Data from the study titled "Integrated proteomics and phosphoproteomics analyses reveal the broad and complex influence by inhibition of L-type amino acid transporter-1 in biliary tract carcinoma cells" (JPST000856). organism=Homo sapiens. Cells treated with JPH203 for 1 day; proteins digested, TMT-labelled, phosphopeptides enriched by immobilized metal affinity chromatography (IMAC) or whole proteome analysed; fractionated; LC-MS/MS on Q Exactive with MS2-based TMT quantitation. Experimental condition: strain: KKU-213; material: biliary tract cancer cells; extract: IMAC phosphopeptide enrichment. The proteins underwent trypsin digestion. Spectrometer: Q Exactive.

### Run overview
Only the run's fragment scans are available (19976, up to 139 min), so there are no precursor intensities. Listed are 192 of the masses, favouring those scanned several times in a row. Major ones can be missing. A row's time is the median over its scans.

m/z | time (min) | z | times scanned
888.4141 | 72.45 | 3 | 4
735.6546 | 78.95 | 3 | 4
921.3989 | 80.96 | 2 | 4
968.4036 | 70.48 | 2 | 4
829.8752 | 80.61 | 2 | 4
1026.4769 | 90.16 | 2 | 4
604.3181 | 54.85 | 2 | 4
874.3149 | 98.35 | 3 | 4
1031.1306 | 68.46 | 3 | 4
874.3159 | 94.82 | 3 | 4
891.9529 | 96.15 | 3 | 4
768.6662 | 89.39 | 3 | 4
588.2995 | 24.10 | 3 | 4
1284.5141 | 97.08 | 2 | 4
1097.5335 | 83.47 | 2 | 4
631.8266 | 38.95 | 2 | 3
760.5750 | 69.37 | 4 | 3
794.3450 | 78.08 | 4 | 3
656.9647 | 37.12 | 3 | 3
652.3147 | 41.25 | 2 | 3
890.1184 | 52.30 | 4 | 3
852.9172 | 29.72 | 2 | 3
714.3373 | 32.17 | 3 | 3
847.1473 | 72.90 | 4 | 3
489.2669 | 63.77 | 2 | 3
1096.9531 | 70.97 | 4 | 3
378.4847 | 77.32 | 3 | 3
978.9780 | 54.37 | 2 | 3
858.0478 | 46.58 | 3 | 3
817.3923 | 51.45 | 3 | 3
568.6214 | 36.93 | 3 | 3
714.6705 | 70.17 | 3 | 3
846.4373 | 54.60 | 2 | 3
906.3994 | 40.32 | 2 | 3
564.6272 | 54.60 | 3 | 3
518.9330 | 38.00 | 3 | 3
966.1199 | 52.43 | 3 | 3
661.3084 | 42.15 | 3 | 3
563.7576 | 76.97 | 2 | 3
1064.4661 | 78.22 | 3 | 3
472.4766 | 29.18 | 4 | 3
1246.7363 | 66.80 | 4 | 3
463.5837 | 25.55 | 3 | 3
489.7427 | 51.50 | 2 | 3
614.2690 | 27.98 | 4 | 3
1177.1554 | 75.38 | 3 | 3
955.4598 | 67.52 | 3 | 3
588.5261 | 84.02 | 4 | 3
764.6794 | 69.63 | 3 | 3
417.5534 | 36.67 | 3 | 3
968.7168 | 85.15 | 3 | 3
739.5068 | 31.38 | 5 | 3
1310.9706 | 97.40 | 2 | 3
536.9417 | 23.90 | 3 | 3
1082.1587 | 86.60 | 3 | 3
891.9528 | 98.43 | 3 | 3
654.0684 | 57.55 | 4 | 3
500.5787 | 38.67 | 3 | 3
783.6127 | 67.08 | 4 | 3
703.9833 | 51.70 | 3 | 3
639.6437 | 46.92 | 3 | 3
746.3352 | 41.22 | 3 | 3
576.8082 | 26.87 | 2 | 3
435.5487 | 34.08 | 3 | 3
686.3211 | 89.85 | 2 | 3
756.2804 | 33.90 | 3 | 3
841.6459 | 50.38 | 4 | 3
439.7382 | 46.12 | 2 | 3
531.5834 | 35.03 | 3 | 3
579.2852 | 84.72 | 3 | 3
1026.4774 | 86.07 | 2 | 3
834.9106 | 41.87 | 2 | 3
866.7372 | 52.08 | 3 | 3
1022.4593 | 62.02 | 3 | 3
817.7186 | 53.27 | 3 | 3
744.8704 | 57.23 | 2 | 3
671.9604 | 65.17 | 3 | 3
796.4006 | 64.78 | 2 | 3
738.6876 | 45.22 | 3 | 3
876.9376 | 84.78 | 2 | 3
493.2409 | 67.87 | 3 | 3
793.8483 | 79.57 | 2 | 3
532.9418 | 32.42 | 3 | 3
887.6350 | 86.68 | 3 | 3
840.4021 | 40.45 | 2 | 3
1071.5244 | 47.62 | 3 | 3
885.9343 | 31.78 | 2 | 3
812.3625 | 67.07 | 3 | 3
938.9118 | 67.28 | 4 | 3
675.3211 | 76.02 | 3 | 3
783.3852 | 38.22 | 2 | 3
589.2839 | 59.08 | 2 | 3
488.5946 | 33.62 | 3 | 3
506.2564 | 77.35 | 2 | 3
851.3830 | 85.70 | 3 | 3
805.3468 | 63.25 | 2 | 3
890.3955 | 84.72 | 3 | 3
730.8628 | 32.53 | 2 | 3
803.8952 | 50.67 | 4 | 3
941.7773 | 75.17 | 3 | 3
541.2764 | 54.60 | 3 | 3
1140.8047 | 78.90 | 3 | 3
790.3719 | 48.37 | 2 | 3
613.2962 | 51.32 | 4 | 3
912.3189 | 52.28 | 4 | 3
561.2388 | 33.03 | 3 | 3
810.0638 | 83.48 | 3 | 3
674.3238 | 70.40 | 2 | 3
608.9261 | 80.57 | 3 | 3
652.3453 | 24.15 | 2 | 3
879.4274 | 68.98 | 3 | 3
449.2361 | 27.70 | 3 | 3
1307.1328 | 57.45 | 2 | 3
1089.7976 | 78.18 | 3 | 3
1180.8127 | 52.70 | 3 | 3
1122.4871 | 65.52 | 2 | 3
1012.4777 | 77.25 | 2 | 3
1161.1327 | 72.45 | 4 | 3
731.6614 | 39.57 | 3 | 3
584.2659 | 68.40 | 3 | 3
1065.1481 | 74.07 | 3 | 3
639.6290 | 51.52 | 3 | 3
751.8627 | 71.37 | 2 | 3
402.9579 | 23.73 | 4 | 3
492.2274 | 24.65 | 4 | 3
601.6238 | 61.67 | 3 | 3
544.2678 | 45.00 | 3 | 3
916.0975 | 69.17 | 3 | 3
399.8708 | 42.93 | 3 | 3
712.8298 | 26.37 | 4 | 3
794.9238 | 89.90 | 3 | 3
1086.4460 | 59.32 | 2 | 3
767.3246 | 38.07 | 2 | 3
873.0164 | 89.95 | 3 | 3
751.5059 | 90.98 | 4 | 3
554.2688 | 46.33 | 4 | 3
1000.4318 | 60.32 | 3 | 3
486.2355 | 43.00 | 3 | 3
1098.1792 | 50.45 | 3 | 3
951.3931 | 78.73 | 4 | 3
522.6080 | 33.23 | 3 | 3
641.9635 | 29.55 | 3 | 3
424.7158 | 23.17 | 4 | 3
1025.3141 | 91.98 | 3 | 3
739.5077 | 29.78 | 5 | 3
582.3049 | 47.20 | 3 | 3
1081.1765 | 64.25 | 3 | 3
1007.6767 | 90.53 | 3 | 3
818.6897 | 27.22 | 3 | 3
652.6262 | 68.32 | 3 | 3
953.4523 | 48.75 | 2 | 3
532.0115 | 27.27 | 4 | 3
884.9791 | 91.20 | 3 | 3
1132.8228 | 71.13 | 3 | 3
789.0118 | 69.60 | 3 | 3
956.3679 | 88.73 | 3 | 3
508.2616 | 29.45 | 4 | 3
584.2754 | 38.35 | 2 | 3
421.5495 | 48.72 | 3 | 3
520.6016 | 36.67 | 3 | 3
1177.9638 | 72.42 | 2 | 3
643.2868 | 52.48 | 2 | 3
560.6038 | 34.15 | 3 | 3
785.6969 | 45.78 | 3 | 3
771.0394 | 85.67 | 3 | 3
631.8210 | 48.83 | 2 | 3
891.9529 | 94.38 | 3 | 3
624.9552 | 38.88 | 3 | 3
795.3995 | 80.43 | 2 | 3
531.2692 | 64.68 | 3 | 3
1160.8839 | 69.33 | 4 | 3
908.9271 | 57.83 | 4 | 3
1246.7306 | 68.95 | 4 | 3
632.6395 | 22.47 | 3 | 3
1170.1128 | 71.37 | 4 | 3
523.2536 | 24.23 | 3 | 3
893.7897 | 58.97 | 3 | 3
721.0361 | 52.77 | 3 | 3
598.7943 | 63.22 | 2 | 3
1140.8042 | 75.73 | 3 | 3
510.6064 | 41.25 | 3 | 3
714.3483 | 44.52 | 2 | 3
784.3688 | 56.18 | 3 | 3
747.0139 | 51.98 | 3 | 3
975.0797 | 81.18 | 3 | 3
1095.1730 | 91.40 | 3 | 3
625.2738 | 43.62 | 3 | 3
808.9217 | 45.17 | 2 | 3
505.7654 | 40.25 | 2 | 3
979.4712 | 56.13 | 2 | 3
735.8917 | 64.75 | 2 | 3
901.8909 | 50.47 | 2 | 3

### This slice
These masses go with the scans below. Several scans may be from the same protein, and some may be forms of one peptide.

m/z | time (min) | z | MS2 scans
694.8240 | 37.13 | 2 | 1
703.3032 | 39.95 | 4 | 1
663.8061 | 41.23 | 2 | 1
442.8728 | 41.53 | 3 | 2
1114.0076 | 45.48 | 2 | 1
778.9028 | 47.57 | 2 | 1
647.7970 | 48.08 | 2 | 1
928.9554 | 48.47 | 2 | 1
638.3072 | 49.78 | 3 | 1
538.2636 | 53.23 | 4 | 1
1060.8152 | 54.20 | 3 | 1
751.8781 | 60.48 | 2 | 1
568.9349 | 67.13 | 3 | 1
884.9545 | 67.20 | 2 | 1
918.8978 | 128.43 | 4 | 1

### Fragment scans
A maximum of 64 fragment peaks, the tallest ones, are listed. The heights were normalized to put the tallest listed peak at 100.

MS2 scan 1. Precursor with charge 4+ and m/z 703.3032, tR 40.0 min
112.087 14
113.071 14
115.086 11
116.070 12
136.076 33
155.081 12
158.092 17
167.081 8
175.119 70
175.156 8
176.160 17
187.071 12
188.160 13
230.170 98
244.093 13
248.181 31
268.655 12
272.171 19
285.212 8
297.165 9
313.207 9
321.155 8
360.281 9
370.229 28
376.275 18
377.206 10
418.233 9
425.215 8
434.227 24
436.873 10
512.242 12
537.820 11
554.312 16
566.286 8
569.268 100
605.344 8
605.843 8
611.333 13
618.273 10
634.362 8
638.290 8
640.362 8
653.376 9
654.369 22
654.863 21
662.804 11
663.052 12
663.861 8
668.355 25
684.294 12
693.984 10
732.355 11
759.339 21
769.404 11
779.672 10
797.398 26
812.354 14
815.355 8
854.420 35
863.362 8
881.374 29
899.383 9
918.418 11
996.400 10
Leading candidate: (+229.16)-M(+15.99)GPSGGEGMEPERRDS(+79.97)QDGSSYR
Certainty: strong
Protein: LIM and SH3 domain protein 1 (LASP1, Q14847)
Marked peaks: [(112.09, "imm. R-17"), (136.08, "imm. Y"), (158.09, "y1-17"), (175.12, "y1"), (230.17, "intact tag"), (244.09, "internal GGE"), (321.16, "y2-17"), (370.23, "b2-64"), (377.21, "b1"), (425.22, "y3"), (434.23, "b2"), (512.24, "y4"), (554.31, "b4-64"), (569.27, "y5"), (611.33, "b5-64"), (668.36, "b6-64"), (684.29, "y6"), (732.36, "b6"), (797.40, "b7-64"), (812.35, "y7"), (854.42, "b8-64"), (918.42, "b8"), (996.40, "y9-98")]

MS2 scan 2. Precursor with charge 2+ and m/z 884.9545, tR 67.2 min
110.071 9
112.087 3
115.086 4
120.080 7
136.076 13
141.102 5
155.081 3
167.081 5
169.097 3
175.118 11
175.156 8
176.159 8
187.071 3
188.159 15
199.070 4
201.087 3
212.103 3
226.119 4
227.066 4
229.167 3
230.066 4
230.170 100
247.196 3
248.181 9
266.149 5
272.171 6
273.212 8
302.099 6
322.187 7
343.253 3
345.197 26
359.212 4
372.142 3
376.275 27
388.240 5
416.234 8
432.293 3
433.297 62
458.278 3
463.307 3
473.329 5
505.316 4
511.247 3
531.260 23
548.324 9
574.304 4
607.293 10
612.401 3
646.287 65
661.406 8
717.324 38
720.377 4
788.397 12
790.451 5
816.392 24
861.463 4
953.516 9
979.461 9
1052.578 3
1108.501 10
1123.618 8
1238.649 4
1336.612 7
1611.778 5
Leading candidate: (+229.16)-DADDAVYELDGK(+229.16)
Certainty: very strong
Protein: Serine/arginine-rich splicing factor 5 (SRSF5, Q13243)
Marked peaks: [(136.08, "imm. Y"), (187.07, "internal AD"), (230.17, "intact tag"), (302.10, "internal ADD"), (345.20, "b1"), (376.28, "y1"), (388.24, "a2"), (416.23, "b2"), (433.30, "y2"), (531.26, "b3"), (548.32, "y3"), (646.29, "b4"), (661.41, "y4"), (717.32, "b5"), (788.40, "a6"), (790.45, "y5"), (816.39, "b6"), (953.52, "y6"), (979.46, "b7"), (1052.58, "y7"), (1108.50, "b8"), (1123.62, "y8"), (1238.65, "y9"), (1336.61, "b10")]

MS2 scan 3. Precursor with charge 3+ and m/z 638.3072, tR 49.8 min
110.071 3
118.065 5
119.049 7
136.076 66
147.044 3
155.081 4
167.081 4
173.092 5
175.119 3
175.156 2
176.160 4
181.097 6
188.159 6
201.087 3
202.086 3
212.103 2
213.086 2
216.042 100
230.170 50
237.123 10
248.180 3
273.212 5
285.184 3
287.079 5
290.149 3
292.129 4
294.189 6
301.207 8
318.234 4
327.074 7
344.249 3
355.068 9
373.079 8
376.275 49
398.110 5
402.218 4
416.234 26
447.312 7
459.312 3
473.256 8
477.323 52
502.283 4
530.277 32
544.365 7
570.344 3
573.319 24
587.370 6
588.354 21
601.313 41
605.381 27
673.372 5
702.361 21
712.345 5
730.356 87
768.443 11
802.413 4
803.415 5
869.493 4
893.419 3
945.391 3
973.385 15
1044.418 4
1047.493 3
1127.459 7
Leading candidate: (+229.16)-ADGGAEY(+79.97)ATYQTK(+229.16)
Certainty: very strong
Protein: Isoform B of Membrane cofactor protein (CD46, P15529-2) (or a close relative)
Marked peaks: [(136.08, "imm. Y"), (155.08, "internal AT-18"), (173.09, "internal AT"), (201.09, "internal AE"), (216.04, "imm. Y(ph)"), (230.17, "intact tag"), (273.21, "a1"), (292.13, "internal YQ"), (294.19, "y3-18(2+)"), (301.21, "b1"), (355.07, "internal EY(+79.97)-18"), (373.08, "internal EY(+79.97)"), (376.28, "y1"), (416.23, "b2"), (459.31, "y2-18"), (473.26, "b3"), (477.32, "y2"), (502.28, "a4"), (530.28, "b4"), (573.32, "a5"), (587.37, "y3-18"), (588.35, "y3-17"), (601.31, "b5"), (605.38, "y3"), (702.36, "a6"), (712.35, "b6-18"), (730.36, "b6"), (768.44, "y4"), (869.49, "y5"), (945.39, "a7"), (973.39, "b7"), (1044.42, "b8"), (1127.46, "b9-18")]

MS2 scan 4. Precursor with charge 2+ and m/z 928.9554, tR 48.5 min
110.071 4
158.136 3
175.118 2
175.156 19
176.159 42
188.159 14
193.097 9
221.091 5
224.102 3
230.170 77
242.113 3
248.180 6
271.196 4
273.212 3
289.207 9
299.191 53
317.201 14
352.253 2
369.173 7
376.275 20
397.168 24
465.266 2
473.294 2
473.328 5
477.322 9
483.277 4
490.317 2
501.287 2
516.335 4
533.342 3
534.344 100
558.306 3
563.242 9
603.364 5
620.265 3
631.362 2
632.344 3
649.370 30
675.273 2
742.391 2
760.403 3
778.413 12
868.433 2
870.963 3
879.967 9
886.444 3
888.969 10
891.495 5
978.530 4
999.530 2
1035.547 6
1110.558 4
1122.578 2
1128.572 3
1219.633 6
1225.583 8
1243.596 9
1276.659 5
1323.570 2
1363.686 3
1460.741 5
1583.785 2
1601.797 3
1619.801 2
Leading candidate: (+229.16)-SPSGPSGSLEN(+0.98)GT(+79.97)K(+229.16)
Certainty: strong
Protein: Tripartite motif-containing protein 29 (TRIM29, Q14134)
Marked peaks: [(230.17, "intact tag"), (289.21, "a1"), (317.20, "b1"), (376.28, "y1"), (473.29, "a3"), (483.28, "b3-18"), (501.29, "b3"), (516.34, "y3-98"), (558.31, "b4"), (631.36, "y4-98"), (742.39, "b6"), (760.40, "y5-98"), (868.43, "b8-18"), (879.97, "precursor-98(2+)"), (886.44, "b8"), (999.53, "b9"), (1110.56, "b10-18"), (1128.57, "b10"), (1225.58, "b11-18"), (1243.60, "b11")]

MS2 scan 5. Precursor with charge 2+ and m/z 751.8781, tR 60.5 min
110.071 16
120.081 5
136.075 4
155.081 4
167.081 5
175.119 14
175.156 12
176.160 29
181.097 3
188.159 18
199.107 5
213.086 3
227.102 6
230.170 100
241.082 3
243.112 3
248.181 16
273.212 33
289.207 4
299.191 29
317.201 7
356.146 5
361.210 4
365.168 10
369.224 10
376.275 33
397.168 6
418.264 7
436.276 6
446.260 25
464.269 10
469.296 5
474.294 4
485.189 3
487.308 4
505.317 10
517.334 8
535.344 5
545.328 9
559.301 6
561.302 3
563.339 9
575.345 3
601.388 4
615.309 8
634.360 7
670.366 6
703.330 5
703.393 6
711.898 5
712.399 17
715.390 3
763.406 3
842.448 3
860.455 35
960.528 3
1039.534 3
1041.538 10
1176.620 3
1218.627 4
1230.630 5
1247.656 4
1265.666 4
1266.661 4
Leading candidate: (+229.16)-S(+79.97)FVPEEEK(+229.16)
Certainty: very strong
Protein: PHD finger protein 14 (PHF14, O94880)
Marked peaks: [(120.08, "imm. F"), (230.17, "intact tag"), (356.15, "internal PEE"), (376.28, "y1"), (397.17, "b1"), (446.26, "b2-98"), (485.19, "internal PEEE"), (487.31, "y2-18"), (505.32, "y2"), (545.33, "b3-98"), (615.31, "a3"), (634.36, "y3"), (763.41, "y4"), (842.45, "y5-18"), (860.46, "y5")]

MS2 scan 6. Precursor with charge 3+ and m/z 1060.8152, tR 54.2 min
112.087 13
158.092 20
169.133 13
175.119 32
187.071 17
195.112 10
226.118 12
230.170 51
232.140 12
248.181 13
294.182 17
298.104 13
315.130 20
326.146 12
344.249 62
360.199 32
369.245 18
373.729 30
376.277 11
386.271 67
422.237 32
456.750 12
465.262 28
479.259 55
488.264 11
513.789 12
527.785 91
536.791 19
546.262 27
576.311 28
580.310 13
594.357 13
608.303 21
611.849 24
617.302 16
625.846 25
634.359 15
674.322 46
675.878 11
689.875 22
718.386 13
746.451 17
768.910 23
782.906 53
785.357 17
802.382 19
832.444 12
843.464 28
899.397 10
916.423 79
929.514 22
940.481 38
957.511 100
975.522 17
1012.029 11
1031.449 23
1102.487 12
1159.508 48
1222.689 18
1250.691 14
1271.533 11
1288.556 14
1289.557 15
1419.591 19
Leading candidate: (+229.16)-RPQYS(+79.97)NPPVQGEVMEGADNQGAGEQGR
Certainty: very strong
Protein: Y-box-binding protein 1 (YBX1, P67809)
Marked peaks: [(112.09, "imm. R-17"), (158.09, "y1-17"), (175.12, "y1"), (187.07, "internal GE"), (195.11, "internal PP"), (226.12, "internal PQ"), (230.17, "intact tag"), (232.14, "y2"), (294.18, "internal PPV"), (315.13, "internal QGE"), (360.20, "y3"), (386.27, "b1"), (422.24, "b5-98(2+)"), (479.26, "b6-98(2+)"), (527.79, "b7-98(2+)"), (546.26, "y5"), (576.31, "b8-98(2+)"), (594.36, "b3-17"), (608.30, "internal PPVQGE"), (617.30, "y6"), (625.85, "b9-98(2+)"), (674.32, "y7"), (689.88, "b10-98(2+)"), (718.39, "b11-98(2+)"), (782.91, "b12-98(2+)"), (785.36, "y8-17"), (802.38, "y8"), (832.44, "b13-98(2+)"), (843.46, "b5-98"), (899.40, "y9-17"), (916.42, "y9"), (957.51, "b6-98"), (1031.45, "y10"), (1102.49, "y11"), (1159.51, "y12"), (1250.69, "b9-98"), (1271.53, "y13-17"), (1288.56, "y13"), (1289.56, "y13 M+1"), (1419.59, "y14")]

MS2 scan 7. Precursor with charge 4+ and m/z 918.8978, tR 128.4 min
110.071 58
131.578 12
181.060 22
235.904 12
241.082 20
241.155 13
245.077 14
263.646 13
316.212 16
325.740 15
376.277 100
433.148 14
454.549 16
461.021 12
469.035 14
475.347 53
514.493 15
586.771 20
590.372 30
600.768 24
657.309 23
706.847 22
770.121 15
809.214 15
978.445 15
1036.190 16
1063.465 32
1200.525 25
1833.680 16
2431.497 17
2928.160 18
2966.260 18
Leading candidate: unknown

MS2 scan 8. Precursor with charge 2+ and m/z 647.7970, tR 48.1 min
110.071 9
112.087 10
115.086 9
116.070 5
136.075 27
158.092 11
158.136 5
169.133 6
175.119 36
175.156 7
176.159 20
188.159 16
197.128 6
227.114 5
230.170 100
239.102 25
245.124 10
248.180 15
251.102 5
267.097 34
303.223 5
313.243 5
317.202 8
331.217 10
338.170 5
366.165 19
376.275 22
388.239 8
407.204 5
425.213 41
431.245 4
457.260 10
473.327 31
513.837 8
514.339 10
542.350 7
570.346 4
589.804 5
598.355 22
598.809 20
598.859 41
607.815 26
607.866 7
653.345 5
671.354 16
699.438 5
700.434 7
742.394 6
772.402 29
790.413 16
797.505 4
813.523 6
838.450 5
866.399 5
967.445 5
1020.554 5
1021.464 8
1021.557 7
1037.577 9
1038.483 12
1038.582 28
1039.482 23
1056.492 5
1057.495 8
Leading candidate: (+229.16)-TGS(+79.97)LSDYSR
Certainty: strong
Alternatives: (+229.16)-TGSLS(+79.97)DYSR, very weak
Protein: Krueppel-like factor 13 (KLF13, Q9Y2Y9)
Marked peaks under the best match: [(112.09, "imm. R-17"), (136.08, "imm. Y"), (158.09, "y1-17"), (175.12, "y1"), (230.17, "intact tag"), (245.12, "y2-17"), (303.22, "a1"), (331.22, "b1"), (388.24, "b2"), (407.20, "y3-18"), (425.21, "y3"), (457.26, "b3-98"), (570.35, "b4-98"), (598.81, "precursor-98(2+)"), (772.40, "b6-98"), (866.40, "y8-98")]

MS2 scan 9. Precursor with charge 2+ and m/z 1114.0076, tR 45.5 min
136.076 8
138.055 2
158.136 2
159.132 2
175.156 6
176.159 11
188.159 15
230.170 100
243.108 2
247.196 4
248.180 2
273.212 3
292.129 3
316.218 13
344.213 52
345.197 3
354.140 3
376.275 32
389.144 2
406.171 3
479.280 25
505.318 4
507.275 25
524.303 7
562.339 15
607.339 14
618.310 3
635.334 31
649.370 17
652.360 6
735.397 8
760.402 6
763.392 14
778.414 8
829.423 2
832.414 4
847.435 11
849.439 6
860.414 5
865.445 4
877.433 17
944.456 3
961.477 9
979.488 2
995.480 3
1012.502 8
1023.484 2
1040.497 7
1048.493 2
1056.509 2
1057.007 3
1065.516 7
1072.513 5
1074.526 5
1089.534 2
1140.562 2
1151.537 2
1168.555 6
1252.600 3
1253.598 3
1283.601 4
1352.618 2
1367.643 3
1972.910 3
Leading candidate: (+229.16)-NYQQNYQNS(+79.97)ESGEK(+229.16)
Certainty: very strong
Protein: Y-box-binding protein 1 (YBX1, P67809)
Marked peaks: [(136.08, "imm. Y"), (230.17, "intact tag"), (243.11, "internal QN"), (292.13, "internal YQ"), (316.22, "a1"), (344.21, "b1"), (376.28, "y1"), (406.17, "internal QNY"), (479.28, "a2"), (505.32, "y2"), (507.28, "b2"), (562.34, "y3"), (607.34, "a3"), (618.31, "b3-17"), (635.33, "b3"), (649.37, "y4"), (735.40, "a4"), (760.40, "y5-18"), (763.39, "b4"), (778.41, "y5"), (847.44, "y6-98"), (849.44, "a5"), (860.41, "b5-17"), (877.43, "b5"), (961.48, "y7-98"), (1012.50, "a6"), (1040.50, "b6"), (1089.53, "y8-98"), (1140.56, "a7"), (1151.54, "b7-17"), (1168.56, "b7"), (1252.60, "y9-98"), (1253.60, "y9-98 M+1")]

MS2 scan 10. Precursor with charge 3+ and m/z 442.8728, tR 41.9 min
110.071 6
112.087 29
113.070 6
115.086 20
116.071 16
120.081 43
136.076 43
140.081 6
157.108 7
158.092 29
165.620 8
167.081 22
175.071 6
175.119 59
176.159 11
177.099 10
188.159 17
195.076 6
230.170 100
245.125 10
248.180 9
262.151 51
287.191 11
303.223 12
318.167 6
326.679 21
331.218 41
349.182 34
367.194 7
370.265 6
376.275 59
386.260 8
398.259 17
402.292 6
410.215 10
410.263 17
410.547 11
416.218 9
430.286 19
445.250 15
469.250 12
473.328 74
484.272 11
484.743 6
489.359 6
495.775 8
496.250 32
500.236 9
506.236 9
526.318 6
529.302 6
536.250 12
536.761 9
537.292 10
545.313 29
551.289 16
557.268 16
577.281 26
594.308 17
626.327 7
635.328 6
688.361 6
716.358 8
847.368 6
Leading candidate: (+229.16)-YS(+79.97)DRFSSR
Certainty: very strong
Protein: Serine/arginine-rich splicing factor 5 (SRSF5, Q13243)
Marked peaks: [(112.09, "imm. R-17"), (120.08, "imm. F"), (136.08, "imm. Y"), (157.11, "y1-18"), (158.09, "y1-17"), (175.12, "y1"), (230.17, "intact tag"), (245.13, "y2-17"), (262.15, "y2"), (318.17, "y5-17(2+)"), (326.68, "y5(2+)"), (349.18, "y3"), (367.19, "b4-98(2+)"), (410.22, "precursor-98(3+)"), (410.55, "precursor-98(3+) M+1"), (496.25, "y4"), (506.24, "internal DRFS"), (577.28, "b3-98"), (635.33, "y5-17")]

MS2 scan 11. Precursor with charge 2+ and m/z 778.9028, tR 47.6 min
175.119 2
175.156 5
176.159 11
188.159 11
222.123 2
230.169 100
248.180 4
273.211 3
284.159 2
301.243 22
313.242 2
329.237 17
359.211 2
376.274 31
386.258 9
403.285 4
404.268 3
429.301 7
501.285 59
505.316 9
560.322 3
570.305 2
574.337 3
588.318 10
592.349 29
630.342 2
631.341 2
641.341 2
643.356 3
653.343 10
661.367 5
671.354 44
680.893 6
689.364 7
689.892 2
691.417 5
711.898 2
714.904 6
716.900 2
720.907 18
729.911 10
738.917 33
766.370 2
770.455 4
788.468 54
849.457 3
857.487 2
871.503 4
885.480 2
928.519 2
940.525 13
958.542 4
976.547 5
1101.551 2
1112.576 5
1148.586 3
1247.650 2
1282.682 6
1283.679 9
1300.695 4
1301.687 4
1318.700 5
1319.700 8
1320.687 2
Leading candidate: no confident match

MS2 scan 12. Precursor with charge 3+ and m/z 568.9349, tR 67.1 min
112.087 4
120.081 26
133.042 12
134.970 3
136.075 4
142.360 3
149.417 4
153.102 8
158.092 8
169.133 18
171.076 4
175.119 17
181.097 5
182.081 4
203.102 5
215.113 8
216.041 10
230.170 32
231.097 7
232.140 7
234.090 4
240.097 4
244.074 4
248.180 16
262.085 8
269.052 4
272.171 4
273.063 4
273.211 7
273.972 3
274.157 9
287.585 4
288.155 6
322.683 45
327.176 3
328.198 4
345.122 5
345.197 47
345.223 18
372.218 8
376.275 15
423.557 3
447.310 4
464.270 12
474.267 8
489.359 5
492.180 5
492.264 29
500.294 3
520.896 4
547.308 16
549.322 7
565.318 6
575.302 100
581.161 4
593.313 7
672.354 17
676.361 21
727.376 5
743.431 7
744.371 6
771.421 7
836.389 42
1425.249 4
Leading candidate: (+229.16)-DFT(+79.97)PVC(+57.02)TTELGR
Certainty: very strong
Protein: Peroxiredoxin-6 (PRDX6, P30041)
Marked peaks: [(112.09, "imm. R-17"), (120.08, "imm. F"), (133.04, "imm. C(cam)"), (158.09, "y1-17"), (175.12, "y1"), (203.10, "internal TT"), (215.11, "y2-17"), (230.17, "intact tag"), (231.10, "internal TE"), (232.14, "y2"), (234.09, "internal C(+57.02)T-28"), (244.07, "internal C(+57.02)T-18"), (262.09, "internal C(+57.02)T"), (328.20, "y3-17"), (345.20, "b1"), (345.22, "y3"), (464.27, "a2"), (474.27, "y4"), (492.26, "b2"), (575.30, "b3-98"), (672.35, "b4-98"), (676.36, "y6"), (771.42, "b5-98"), (836.39, "y7")]

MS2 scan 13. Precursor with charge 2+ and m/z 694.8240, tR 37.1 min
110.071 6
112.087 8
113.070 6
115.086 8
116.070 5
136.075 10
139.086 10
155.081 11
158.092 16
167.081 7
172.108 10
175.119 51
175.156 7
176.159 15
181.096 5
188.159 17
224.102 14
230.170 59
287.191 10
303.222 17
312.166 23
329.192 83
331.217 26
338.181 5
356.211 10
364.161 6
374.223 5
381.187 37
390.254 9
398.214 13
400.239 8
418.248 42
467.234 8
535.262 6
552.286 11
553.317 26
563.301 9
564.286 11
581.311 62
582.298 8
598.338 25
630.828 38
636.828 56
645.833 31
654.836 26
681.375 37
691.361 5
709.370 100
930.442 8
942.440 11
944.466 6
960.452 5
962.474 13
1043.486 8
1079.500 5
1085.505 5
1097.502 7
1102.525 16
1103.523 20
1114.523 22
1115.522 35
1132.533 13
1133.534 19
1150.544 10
Leading candidate: (+229.16)-TSYQPSS(+79.97)PGR
Certainty: strong
Alternatives: (+229.16)-TSYQPS(+79.97)SPGR, very weak
Protein: Tripartite motif-containing protein 29 (TRIM29, Q14134)
Marked peaks under the best match: [(112.09, "imm. R-17"), (136.08, "imm. Y"), (155.08, "internal PG"), (158.09, "y1-17"), (175.12, "y1"), (230.17, "intact tag"), (303.22, "a1"), (312.17, "y3-17"), (329.19, "y3"), (331.22, "b1"), (390.25, "a2"), (398.21, "y4-98"), (400.24, "b2-18"), (418.25, "b2"), (553.32, "a3"), (563.30, "b3-18"), (581.31, "b3"), (582.30, "y6-98"), (645.83, "precursor-98(2+)"), (681.38, "a4"), (691.36, "b4-18"), (709.37, "b4"), (960.45, "y9-98"), (962.47, "b7-98")]

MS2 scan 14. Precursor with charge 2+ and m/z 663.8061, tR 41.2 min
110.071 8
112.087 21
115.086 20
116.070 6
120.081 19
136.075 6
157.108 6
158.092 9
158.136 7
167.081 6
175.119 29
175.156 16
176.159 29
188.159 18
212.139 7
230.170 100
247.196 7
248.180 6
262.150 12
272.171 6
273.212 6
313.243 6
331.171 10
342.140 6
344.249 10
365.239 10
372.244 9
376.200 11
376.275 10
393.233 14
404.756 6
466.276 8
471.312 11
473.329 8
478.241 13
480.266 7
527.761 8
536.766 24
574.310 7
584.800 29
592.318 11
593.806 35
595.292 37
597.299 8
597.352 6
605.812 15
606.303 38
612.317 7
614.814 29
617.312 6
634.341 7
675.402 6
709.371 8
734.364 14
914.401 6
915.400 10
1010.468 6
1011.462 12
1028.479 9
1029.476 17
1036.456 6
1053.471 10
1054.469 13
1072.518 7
Leading candidate: (+229.16)-YSDRFS(+79.97)SR
Certainty: strong
Alternatives: (+229.16)-YSDRFSS(+79.97)R, very weak
Protein: Serine/arginine-rich splicing factor 5 (SRSF5, Q13243)
Marked peaks under the best match: [(112.09, "imm. R-17"), (120.08, "imm. F"), (136.08, "imm. Y"), (157.11, "y1-18"), (158.09, "y1-17"), (175.12, "y1"), (230.17, "intact tag"), (262.15, "y2"), (331.17, "y3-98"), (365.24, "a1"), (376.20, "b4(2+)"), (393.23, "b1"), (478.24, "y4-98"), (480.27, "b2"), (527.76, "b7-98(2+)"), (595.29, "b3"), (614.81, "precursor-98(2+)"), (634.34, "y5-98"), (734.36, "b4-17")]

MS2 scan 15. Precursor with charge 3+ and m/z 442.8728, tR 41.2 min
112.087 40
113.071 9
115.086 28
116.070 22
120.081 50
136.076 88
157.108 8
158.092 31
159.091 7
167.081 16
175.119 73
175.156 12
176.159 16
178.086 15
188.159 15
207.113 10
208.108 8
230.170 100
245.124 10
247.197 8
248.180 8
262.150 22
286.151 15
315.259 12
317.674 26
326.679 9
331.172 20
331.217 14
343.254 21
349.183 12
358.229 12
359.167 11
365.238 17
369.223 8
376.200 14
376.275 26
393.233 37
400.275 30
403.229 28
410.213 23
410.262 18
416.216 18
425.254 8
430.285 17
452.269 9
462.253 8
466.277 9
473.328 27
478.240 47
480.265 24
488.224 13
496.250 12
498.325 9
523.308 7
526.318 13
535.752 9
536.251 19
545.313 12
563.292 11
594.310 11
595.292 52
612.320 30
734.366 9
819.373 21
The same neutral mass as scan 14, at another charge and at about the same time. Recurring here: that scan's b1, b2, b3, b4(2+), y1 and y2.
Leading candidate: (+229.16)-YSDRFS(+79.97)SR
Certainty: strong
Protein: Serine/arginine-rich splicing factor 5 (SRSF5, Q13243)
Marked peaks: [(112.09, "imm. R-17"), (120.08, "imm. F"), (136.08, "imm. Y"), (157.11, "y1-18"), (158.09, "y1-17"), (175.12, "y1"), (230.17, "intact tag"), (245.12, "y2-17"), (262.15, "y2"), (317.67, "y5-98(2+)"), (331.17, "y3-98"), (359.17, "internal SDR"), (365.24, "a1"), (376.20, "b4(2+)"), (393.23, "b1"), (410.21, "precursor-98(3+)"), (452.27, "a2"), (462.25, "b2-18"), (478.24, "y4-98"), (480.27, "b2"), (595.29, "b3"), (734.37, "b4-17")]

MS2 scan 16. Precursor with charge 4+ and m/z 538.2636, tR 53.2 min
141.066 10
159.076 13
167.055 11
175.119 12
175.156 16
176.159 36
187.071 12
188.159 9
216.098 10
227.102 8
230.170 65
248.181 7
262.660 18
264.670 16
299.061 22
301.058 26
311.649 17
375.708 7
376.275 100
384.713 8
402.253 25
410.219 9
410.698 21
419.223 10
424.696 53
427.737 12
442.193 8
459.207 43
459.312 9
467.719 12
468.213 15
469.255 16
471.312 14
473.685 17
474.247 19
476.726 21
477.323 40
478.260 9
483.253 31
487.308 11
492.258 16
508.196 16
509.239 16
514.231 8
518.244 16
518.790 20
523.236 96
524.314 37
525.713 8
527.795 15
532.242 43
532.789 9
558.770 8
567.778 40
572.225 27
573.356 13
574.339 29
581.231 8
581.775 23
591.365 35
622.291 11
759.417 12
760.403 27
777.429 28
Leading candidate: (+229.16)-S(+79.97)RS(+79.97)PESQVIGENTK(+229.16)
Certainty: very strong
Protein: Isoform 2 of Zinc finger Ran-binding domain-containing protein 2 (ZRANB2, O95218-2)
Marked peaks: [(230.17, "intact tag"), (311.65, "b3-98(2+)"), (376.28, "y1"), (424.70, "b5-98(2+)"), (442.19, "internal PESQ"), (459.31, "y2-18"), (468.21, "b6-98(2+)"), (473.69, "b5(2+)"), (477.32, "y2"), (508.20, "b6-18(2+)"), (532.24, "b7-98(2+)"), (572.23, "b7-18(2+)"), (573.36, "y3-18"), (574.34, "y3-17"), (581.23, "b7(2+)"), (581.78, "b8-98(2+)"), (591.37, "y3"), (622.29, "b3-98"), (759.42, "y5-18"), (760.40, "y5-17"), (777.43, "y5")]

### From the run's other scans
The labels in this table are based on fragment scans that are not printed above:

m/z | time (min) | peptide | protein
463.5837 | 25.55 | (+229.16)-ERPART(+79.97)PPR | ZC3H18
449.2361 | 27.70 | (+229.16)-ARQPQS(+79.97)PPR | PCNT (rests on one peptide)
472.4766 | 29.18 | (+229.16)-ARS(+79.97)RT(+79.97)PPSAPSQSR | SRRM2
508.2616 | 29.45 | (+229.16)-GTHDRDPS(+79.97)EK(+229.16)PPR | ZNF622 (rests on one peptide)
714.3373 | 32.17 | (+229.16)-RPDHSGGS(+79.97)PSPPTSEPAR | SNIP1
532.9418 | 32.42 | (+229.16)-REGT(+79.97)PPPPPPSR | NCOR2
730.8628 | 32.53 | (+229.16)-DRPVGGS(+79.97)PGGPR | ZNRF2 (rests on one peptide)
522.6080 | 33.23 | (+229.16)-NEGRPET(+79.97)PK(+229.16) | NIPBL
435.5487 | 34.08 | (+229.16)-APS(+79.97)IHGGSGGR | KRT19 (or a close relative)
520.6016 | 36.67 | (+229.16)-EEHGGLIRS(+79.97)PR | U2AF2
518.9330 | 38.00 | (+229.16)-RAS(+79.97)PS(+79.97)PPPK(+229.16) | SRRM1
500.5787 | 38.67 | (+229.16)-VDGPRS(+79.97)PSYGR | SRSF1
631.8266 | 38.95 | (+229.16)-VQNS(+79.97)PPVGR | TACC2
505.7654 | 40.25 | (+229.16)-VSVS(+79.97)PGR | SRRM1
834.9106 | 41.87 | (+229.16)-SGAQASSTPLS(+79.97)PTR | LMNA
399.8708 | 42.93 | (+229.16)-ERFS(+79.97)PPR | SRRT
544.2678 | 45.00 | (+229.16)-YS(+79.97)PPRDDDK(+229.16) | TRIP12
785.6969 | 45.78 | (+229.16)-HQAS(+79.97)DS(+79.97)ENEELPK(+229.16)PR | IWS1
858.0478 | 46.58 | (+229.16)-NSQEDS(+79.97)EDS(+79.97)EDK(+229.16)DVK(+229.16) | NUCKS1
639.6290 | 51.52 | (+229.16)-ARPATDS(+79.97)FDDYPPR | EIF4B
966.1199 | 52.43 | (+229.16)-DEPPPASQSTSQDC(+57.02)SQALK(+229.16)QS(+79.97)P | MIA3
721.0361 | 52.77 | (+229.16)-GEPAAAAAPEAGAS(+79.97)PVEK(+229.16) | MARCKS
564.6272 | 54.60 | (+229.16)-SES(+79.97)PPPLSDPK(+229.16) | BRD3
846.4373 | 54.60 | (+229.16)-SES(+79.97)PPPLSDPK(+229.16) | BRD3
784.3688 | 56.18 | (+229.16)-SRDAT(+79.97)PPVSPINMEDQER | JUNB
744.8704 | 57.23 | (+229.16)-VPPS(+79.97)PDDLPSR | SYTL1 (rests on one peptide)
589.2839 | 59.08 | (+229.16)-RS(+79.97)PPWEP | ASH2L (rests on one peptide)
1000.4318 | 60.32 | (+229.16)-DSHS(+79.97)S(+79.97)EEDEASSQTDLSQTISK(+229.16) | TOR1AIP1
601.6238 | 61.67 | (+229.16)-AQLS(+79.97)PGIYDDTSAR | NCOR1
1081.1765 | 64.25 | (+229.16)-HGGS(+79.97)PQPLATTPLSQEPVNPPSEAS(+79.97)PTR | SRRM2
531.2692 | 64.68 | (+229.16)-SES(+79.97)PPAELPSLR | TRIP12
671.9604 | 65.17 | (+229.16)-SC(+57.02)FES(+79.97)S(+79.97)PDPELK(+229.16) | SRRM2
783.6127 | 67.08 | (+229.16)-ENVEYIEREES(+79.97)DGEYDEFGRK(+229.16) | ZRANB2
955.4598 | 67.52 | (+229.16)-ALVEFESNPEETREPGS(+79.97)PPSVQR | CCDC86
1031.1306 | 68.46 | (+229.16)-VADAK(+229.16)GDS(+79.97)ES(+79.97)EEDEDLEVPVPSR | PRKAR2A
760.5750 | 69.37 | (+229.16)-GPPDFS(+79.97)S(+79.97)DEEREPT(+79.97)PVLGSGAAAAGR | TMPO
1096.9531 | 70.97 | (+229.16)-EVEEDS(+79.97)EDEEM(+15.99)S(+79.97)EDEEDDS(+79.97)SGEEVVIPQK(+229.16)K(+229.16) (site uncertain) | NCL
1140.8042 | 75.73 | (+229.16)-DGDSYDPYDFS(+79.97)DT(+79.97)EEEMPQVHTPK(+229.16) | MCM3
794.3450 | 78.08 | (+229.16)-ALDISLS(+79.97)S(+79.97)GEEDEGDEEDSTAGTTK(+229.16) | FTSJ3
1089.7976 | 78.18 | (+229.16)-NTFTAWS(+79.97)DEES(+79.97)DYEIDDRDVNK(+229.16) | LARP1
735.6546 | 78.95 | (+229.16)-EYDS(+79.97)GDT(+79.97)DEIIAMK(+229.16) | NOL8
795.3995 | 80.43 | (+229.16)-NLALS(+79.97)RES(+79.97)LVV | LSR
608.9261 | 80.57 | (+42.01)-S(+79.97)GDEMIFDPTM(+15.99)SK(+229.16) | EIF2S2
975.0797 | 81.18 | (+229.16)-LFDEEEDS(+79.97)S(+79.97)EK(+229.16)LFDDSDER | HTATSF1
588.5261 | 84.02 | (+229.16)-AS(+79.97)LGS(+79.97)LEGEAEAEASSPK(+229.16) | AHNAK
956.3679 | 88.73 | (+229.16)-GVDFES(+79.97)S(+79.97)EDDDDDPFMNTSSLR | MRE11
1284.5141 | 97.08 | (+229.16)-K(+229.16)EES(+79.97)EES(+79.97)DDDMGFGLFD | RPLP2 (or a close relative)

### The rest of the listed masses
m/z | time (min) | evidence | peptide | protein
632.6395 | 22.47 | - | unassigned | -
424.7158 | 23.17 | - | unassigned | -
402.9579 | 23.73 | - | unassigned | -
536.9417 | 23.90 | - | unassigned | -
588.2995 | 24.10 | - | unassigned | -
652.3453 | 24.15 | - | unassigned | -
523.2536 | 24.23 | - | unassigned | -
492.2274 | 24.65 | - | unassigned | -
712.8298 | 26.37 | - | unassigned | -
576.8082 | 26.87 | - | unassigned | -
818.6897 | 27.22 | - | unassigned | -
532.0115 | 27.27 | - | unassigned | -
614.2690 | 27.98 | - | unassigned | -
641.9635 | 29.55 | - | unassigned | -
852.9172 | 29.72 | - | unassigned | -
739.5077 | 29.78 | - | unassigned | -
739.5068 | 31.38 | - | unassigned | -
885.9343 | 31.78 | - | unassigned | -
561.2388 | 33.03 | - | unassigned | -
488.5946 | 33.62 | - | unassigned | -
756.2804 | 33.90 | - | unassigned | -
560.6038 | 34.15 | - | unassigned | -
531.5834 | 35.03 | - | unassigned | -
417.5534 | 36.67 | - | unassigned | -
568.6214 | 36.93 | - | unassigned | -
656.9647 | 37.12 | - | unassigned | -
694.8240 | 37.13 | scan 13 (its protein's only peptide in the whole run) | (+229.16)-TSYQPSS(+79.97)PGR (site uncertain) | TRIM29 (rests on one peptide)
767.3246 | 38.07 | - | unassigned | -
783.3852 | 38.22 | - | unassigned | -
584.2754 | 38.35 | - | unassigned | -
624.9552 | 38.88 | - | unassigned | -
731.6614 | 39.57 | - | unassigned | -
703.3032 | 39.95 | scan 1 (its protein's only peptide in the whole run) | (+229.16)-M(+15.99)GPSGGEGMEPERRDS(+79.97)QDGSSYR | LASP1 (rests on one peptide)
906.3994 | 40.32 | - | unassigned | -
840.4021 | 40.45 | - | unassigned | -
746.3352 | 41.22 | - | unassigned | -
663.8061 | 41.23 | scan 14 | (+229.16)-YSDRFS(+79.97)SR (site uncertain) | SRSF5
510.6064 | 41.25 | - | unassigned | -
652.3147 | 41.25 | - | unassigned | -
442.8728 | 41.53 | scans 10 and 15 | (+229.16)-YS(+79.97)DRFSSR | SRSF5
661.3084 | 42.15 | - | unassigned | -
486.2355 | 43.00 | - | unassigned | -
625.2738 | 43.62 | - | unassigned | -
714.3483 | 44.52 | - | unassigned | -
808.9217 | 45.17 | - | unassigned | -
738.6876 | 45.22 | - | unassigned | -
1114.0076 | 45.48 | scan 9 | (+229.16)-NYQQNYQNS(+79.97)ESGEK(+229.16) | YBX1
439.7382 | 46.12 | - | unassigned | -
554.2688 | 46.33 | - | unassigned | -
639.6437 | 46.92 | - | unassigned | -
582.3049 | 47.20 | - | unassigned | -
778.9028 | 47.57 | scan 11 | unassigned | -
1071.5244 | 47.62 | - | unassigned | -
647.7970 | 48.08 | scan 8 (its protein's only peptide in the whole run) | (+229.16)-TGS(+79.97)LSDYSR (site uncertain) | KLF13 (rests on one peptide)
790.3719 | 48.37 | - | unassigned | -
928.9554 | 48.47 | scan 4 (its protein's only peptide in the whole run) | (+229.16)-SPSGPSGSLEN(+0.98)GT(+79.97)K(+229.16) | TRIM29 (rests on one peptide)
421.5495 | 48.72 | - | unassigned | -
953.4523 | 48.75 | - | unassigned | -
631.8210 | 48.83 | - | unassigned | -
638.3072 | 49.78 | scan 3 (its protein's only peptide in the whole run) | (+229.16)-ADGGAEY(+79.97)ATYQTK(+229.16) | CD46 (or a close relative) (rests on one peptide)
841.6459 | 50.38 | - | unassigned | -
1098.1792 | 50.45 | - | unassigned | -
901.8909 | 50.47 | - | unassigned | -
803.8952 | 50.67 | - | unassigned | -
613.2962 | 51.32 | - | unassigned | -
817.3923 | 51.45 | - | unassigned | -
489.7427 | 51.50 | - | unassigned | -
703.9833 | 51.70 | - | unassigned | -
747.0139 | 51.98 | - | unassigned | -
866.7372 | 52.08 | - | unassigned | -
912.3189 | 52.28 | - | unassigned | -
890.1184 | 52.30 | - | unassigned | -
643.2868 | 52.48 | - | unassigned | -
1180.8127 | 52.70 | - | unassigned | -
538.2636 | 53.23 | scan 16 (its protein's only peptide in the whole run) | (+229.16)-S(+79.97)RS(+79.97)PESQVIGENTK(+229.16) | ZRANB2 (rests on one peptide)
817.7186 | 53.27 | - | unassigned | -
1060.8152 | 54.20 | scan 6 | (+229.16)-RPQYS(+79.97)NPPVQGEVMEGADNQGAGEQGR | YBX1
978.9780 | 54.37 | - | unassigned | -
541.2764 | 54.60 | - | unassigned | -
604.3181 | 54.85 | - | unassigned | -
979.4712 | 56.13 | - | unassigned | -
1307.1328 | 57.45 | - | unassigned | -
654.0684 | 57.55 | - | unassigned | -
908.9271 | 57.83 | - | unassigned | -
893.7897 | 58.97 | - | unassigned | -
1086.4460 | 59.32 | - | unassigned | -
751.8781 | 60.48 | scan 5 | (+229.16)-S(+79.97)FVPEEEK(+229.16) | PHF14
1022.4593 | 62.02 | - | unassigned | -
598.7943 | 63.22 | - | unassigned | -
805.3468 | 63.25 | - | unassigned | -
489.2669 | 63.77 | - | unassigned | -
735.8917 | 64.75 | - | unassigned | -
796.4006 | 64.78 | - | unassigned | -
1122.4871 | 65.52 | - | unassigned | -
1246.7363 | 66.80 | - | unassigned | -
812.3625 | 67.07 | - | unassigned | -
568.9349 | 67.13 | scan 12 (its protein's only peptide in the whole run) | (+229.16)-DFT(+79.97)PVC(+57.02)TTELGR | PRDX6 (rests on one peptide)
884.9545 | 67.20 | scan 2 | (+229.16)-DADDAVYELDGK(+229.16) | SRSF5
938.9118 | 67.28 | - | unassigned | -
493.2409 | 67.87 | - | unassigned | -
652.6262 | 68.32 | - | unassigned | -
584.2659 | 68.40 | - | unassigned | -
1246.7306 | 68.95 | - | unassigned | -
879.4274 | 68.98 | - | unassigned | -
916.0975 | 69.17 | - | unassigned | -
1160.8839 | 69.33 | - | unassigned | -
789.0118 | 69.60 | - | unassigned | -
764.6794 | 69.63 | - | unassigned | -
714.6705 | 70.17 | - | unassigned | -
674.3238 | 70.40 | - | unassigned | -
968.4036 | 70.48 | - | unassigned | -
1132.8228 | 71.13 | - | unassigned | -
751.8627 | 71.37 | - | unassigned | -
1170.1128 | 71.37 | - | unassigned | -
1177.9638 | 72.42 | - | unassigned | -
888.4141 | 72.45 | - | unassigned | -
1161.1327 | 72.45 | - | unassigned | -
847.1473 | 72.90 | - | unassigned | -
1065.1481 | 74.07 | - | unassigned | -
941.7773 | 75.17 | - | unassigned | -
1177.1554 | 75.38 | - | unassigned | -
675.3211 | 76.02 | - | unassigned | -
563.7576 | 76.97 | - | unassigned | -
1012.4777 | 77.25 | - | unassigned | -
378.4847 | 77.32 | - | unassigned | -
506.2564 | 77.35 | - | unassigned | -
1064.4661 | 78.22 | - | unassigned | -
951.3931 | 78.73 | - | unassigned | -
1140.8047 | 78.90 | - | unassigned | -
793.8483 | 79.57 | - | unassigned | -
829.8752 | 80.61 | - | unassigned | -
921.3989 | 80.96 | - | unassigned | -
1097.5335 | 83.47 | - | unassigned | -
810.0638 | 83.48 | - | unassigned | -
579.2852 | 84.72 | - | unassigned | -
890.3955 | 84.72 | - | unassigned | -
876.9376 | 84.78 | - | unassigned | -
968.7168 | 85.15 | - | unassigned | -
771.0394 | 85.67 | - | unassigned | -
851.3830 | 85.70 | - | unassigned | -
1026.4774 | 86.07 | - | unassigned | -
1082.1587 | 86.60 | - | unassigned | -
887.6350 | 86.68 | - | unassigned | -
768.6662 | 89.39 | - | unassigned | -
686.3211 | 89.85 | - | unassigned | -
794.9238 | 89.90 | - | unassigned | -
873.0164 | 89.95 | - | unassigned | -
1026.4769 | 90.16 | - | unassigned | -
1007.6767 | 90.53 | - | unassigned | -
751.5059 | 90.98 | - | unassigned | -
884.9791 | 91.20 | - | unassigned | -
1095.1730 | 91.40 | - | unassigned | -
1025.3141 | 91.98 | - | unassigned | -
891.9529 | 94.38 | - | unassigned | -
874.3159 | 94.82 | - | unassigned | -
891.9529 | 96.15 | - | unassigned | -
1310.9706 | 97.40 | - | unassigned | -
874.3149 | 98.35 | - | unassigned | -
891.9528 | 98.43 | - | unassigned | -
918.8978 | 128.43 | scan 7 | unassigned | -

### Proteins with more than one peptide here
- Scans 2, 10, 14 and 15: 2 peptides of Serine/arginine-rich splicing factor 5 (SRSF5, Q13243). These scans cover residues 49-60 and 85-92 of its 272 residues.
- Scans 4 and 13: 2 peptides of Tripartite motif-containing protein 29 (TRIM29, Q14134). These scans cover residues 21-34 and 483-492 of its 588 residues.
- Scans 6 and 9: 2 peptides of Y-box-binding protein 1 (YBX1, P67809). These scans cover residues 157-170 and 205-231 of its 324 residues.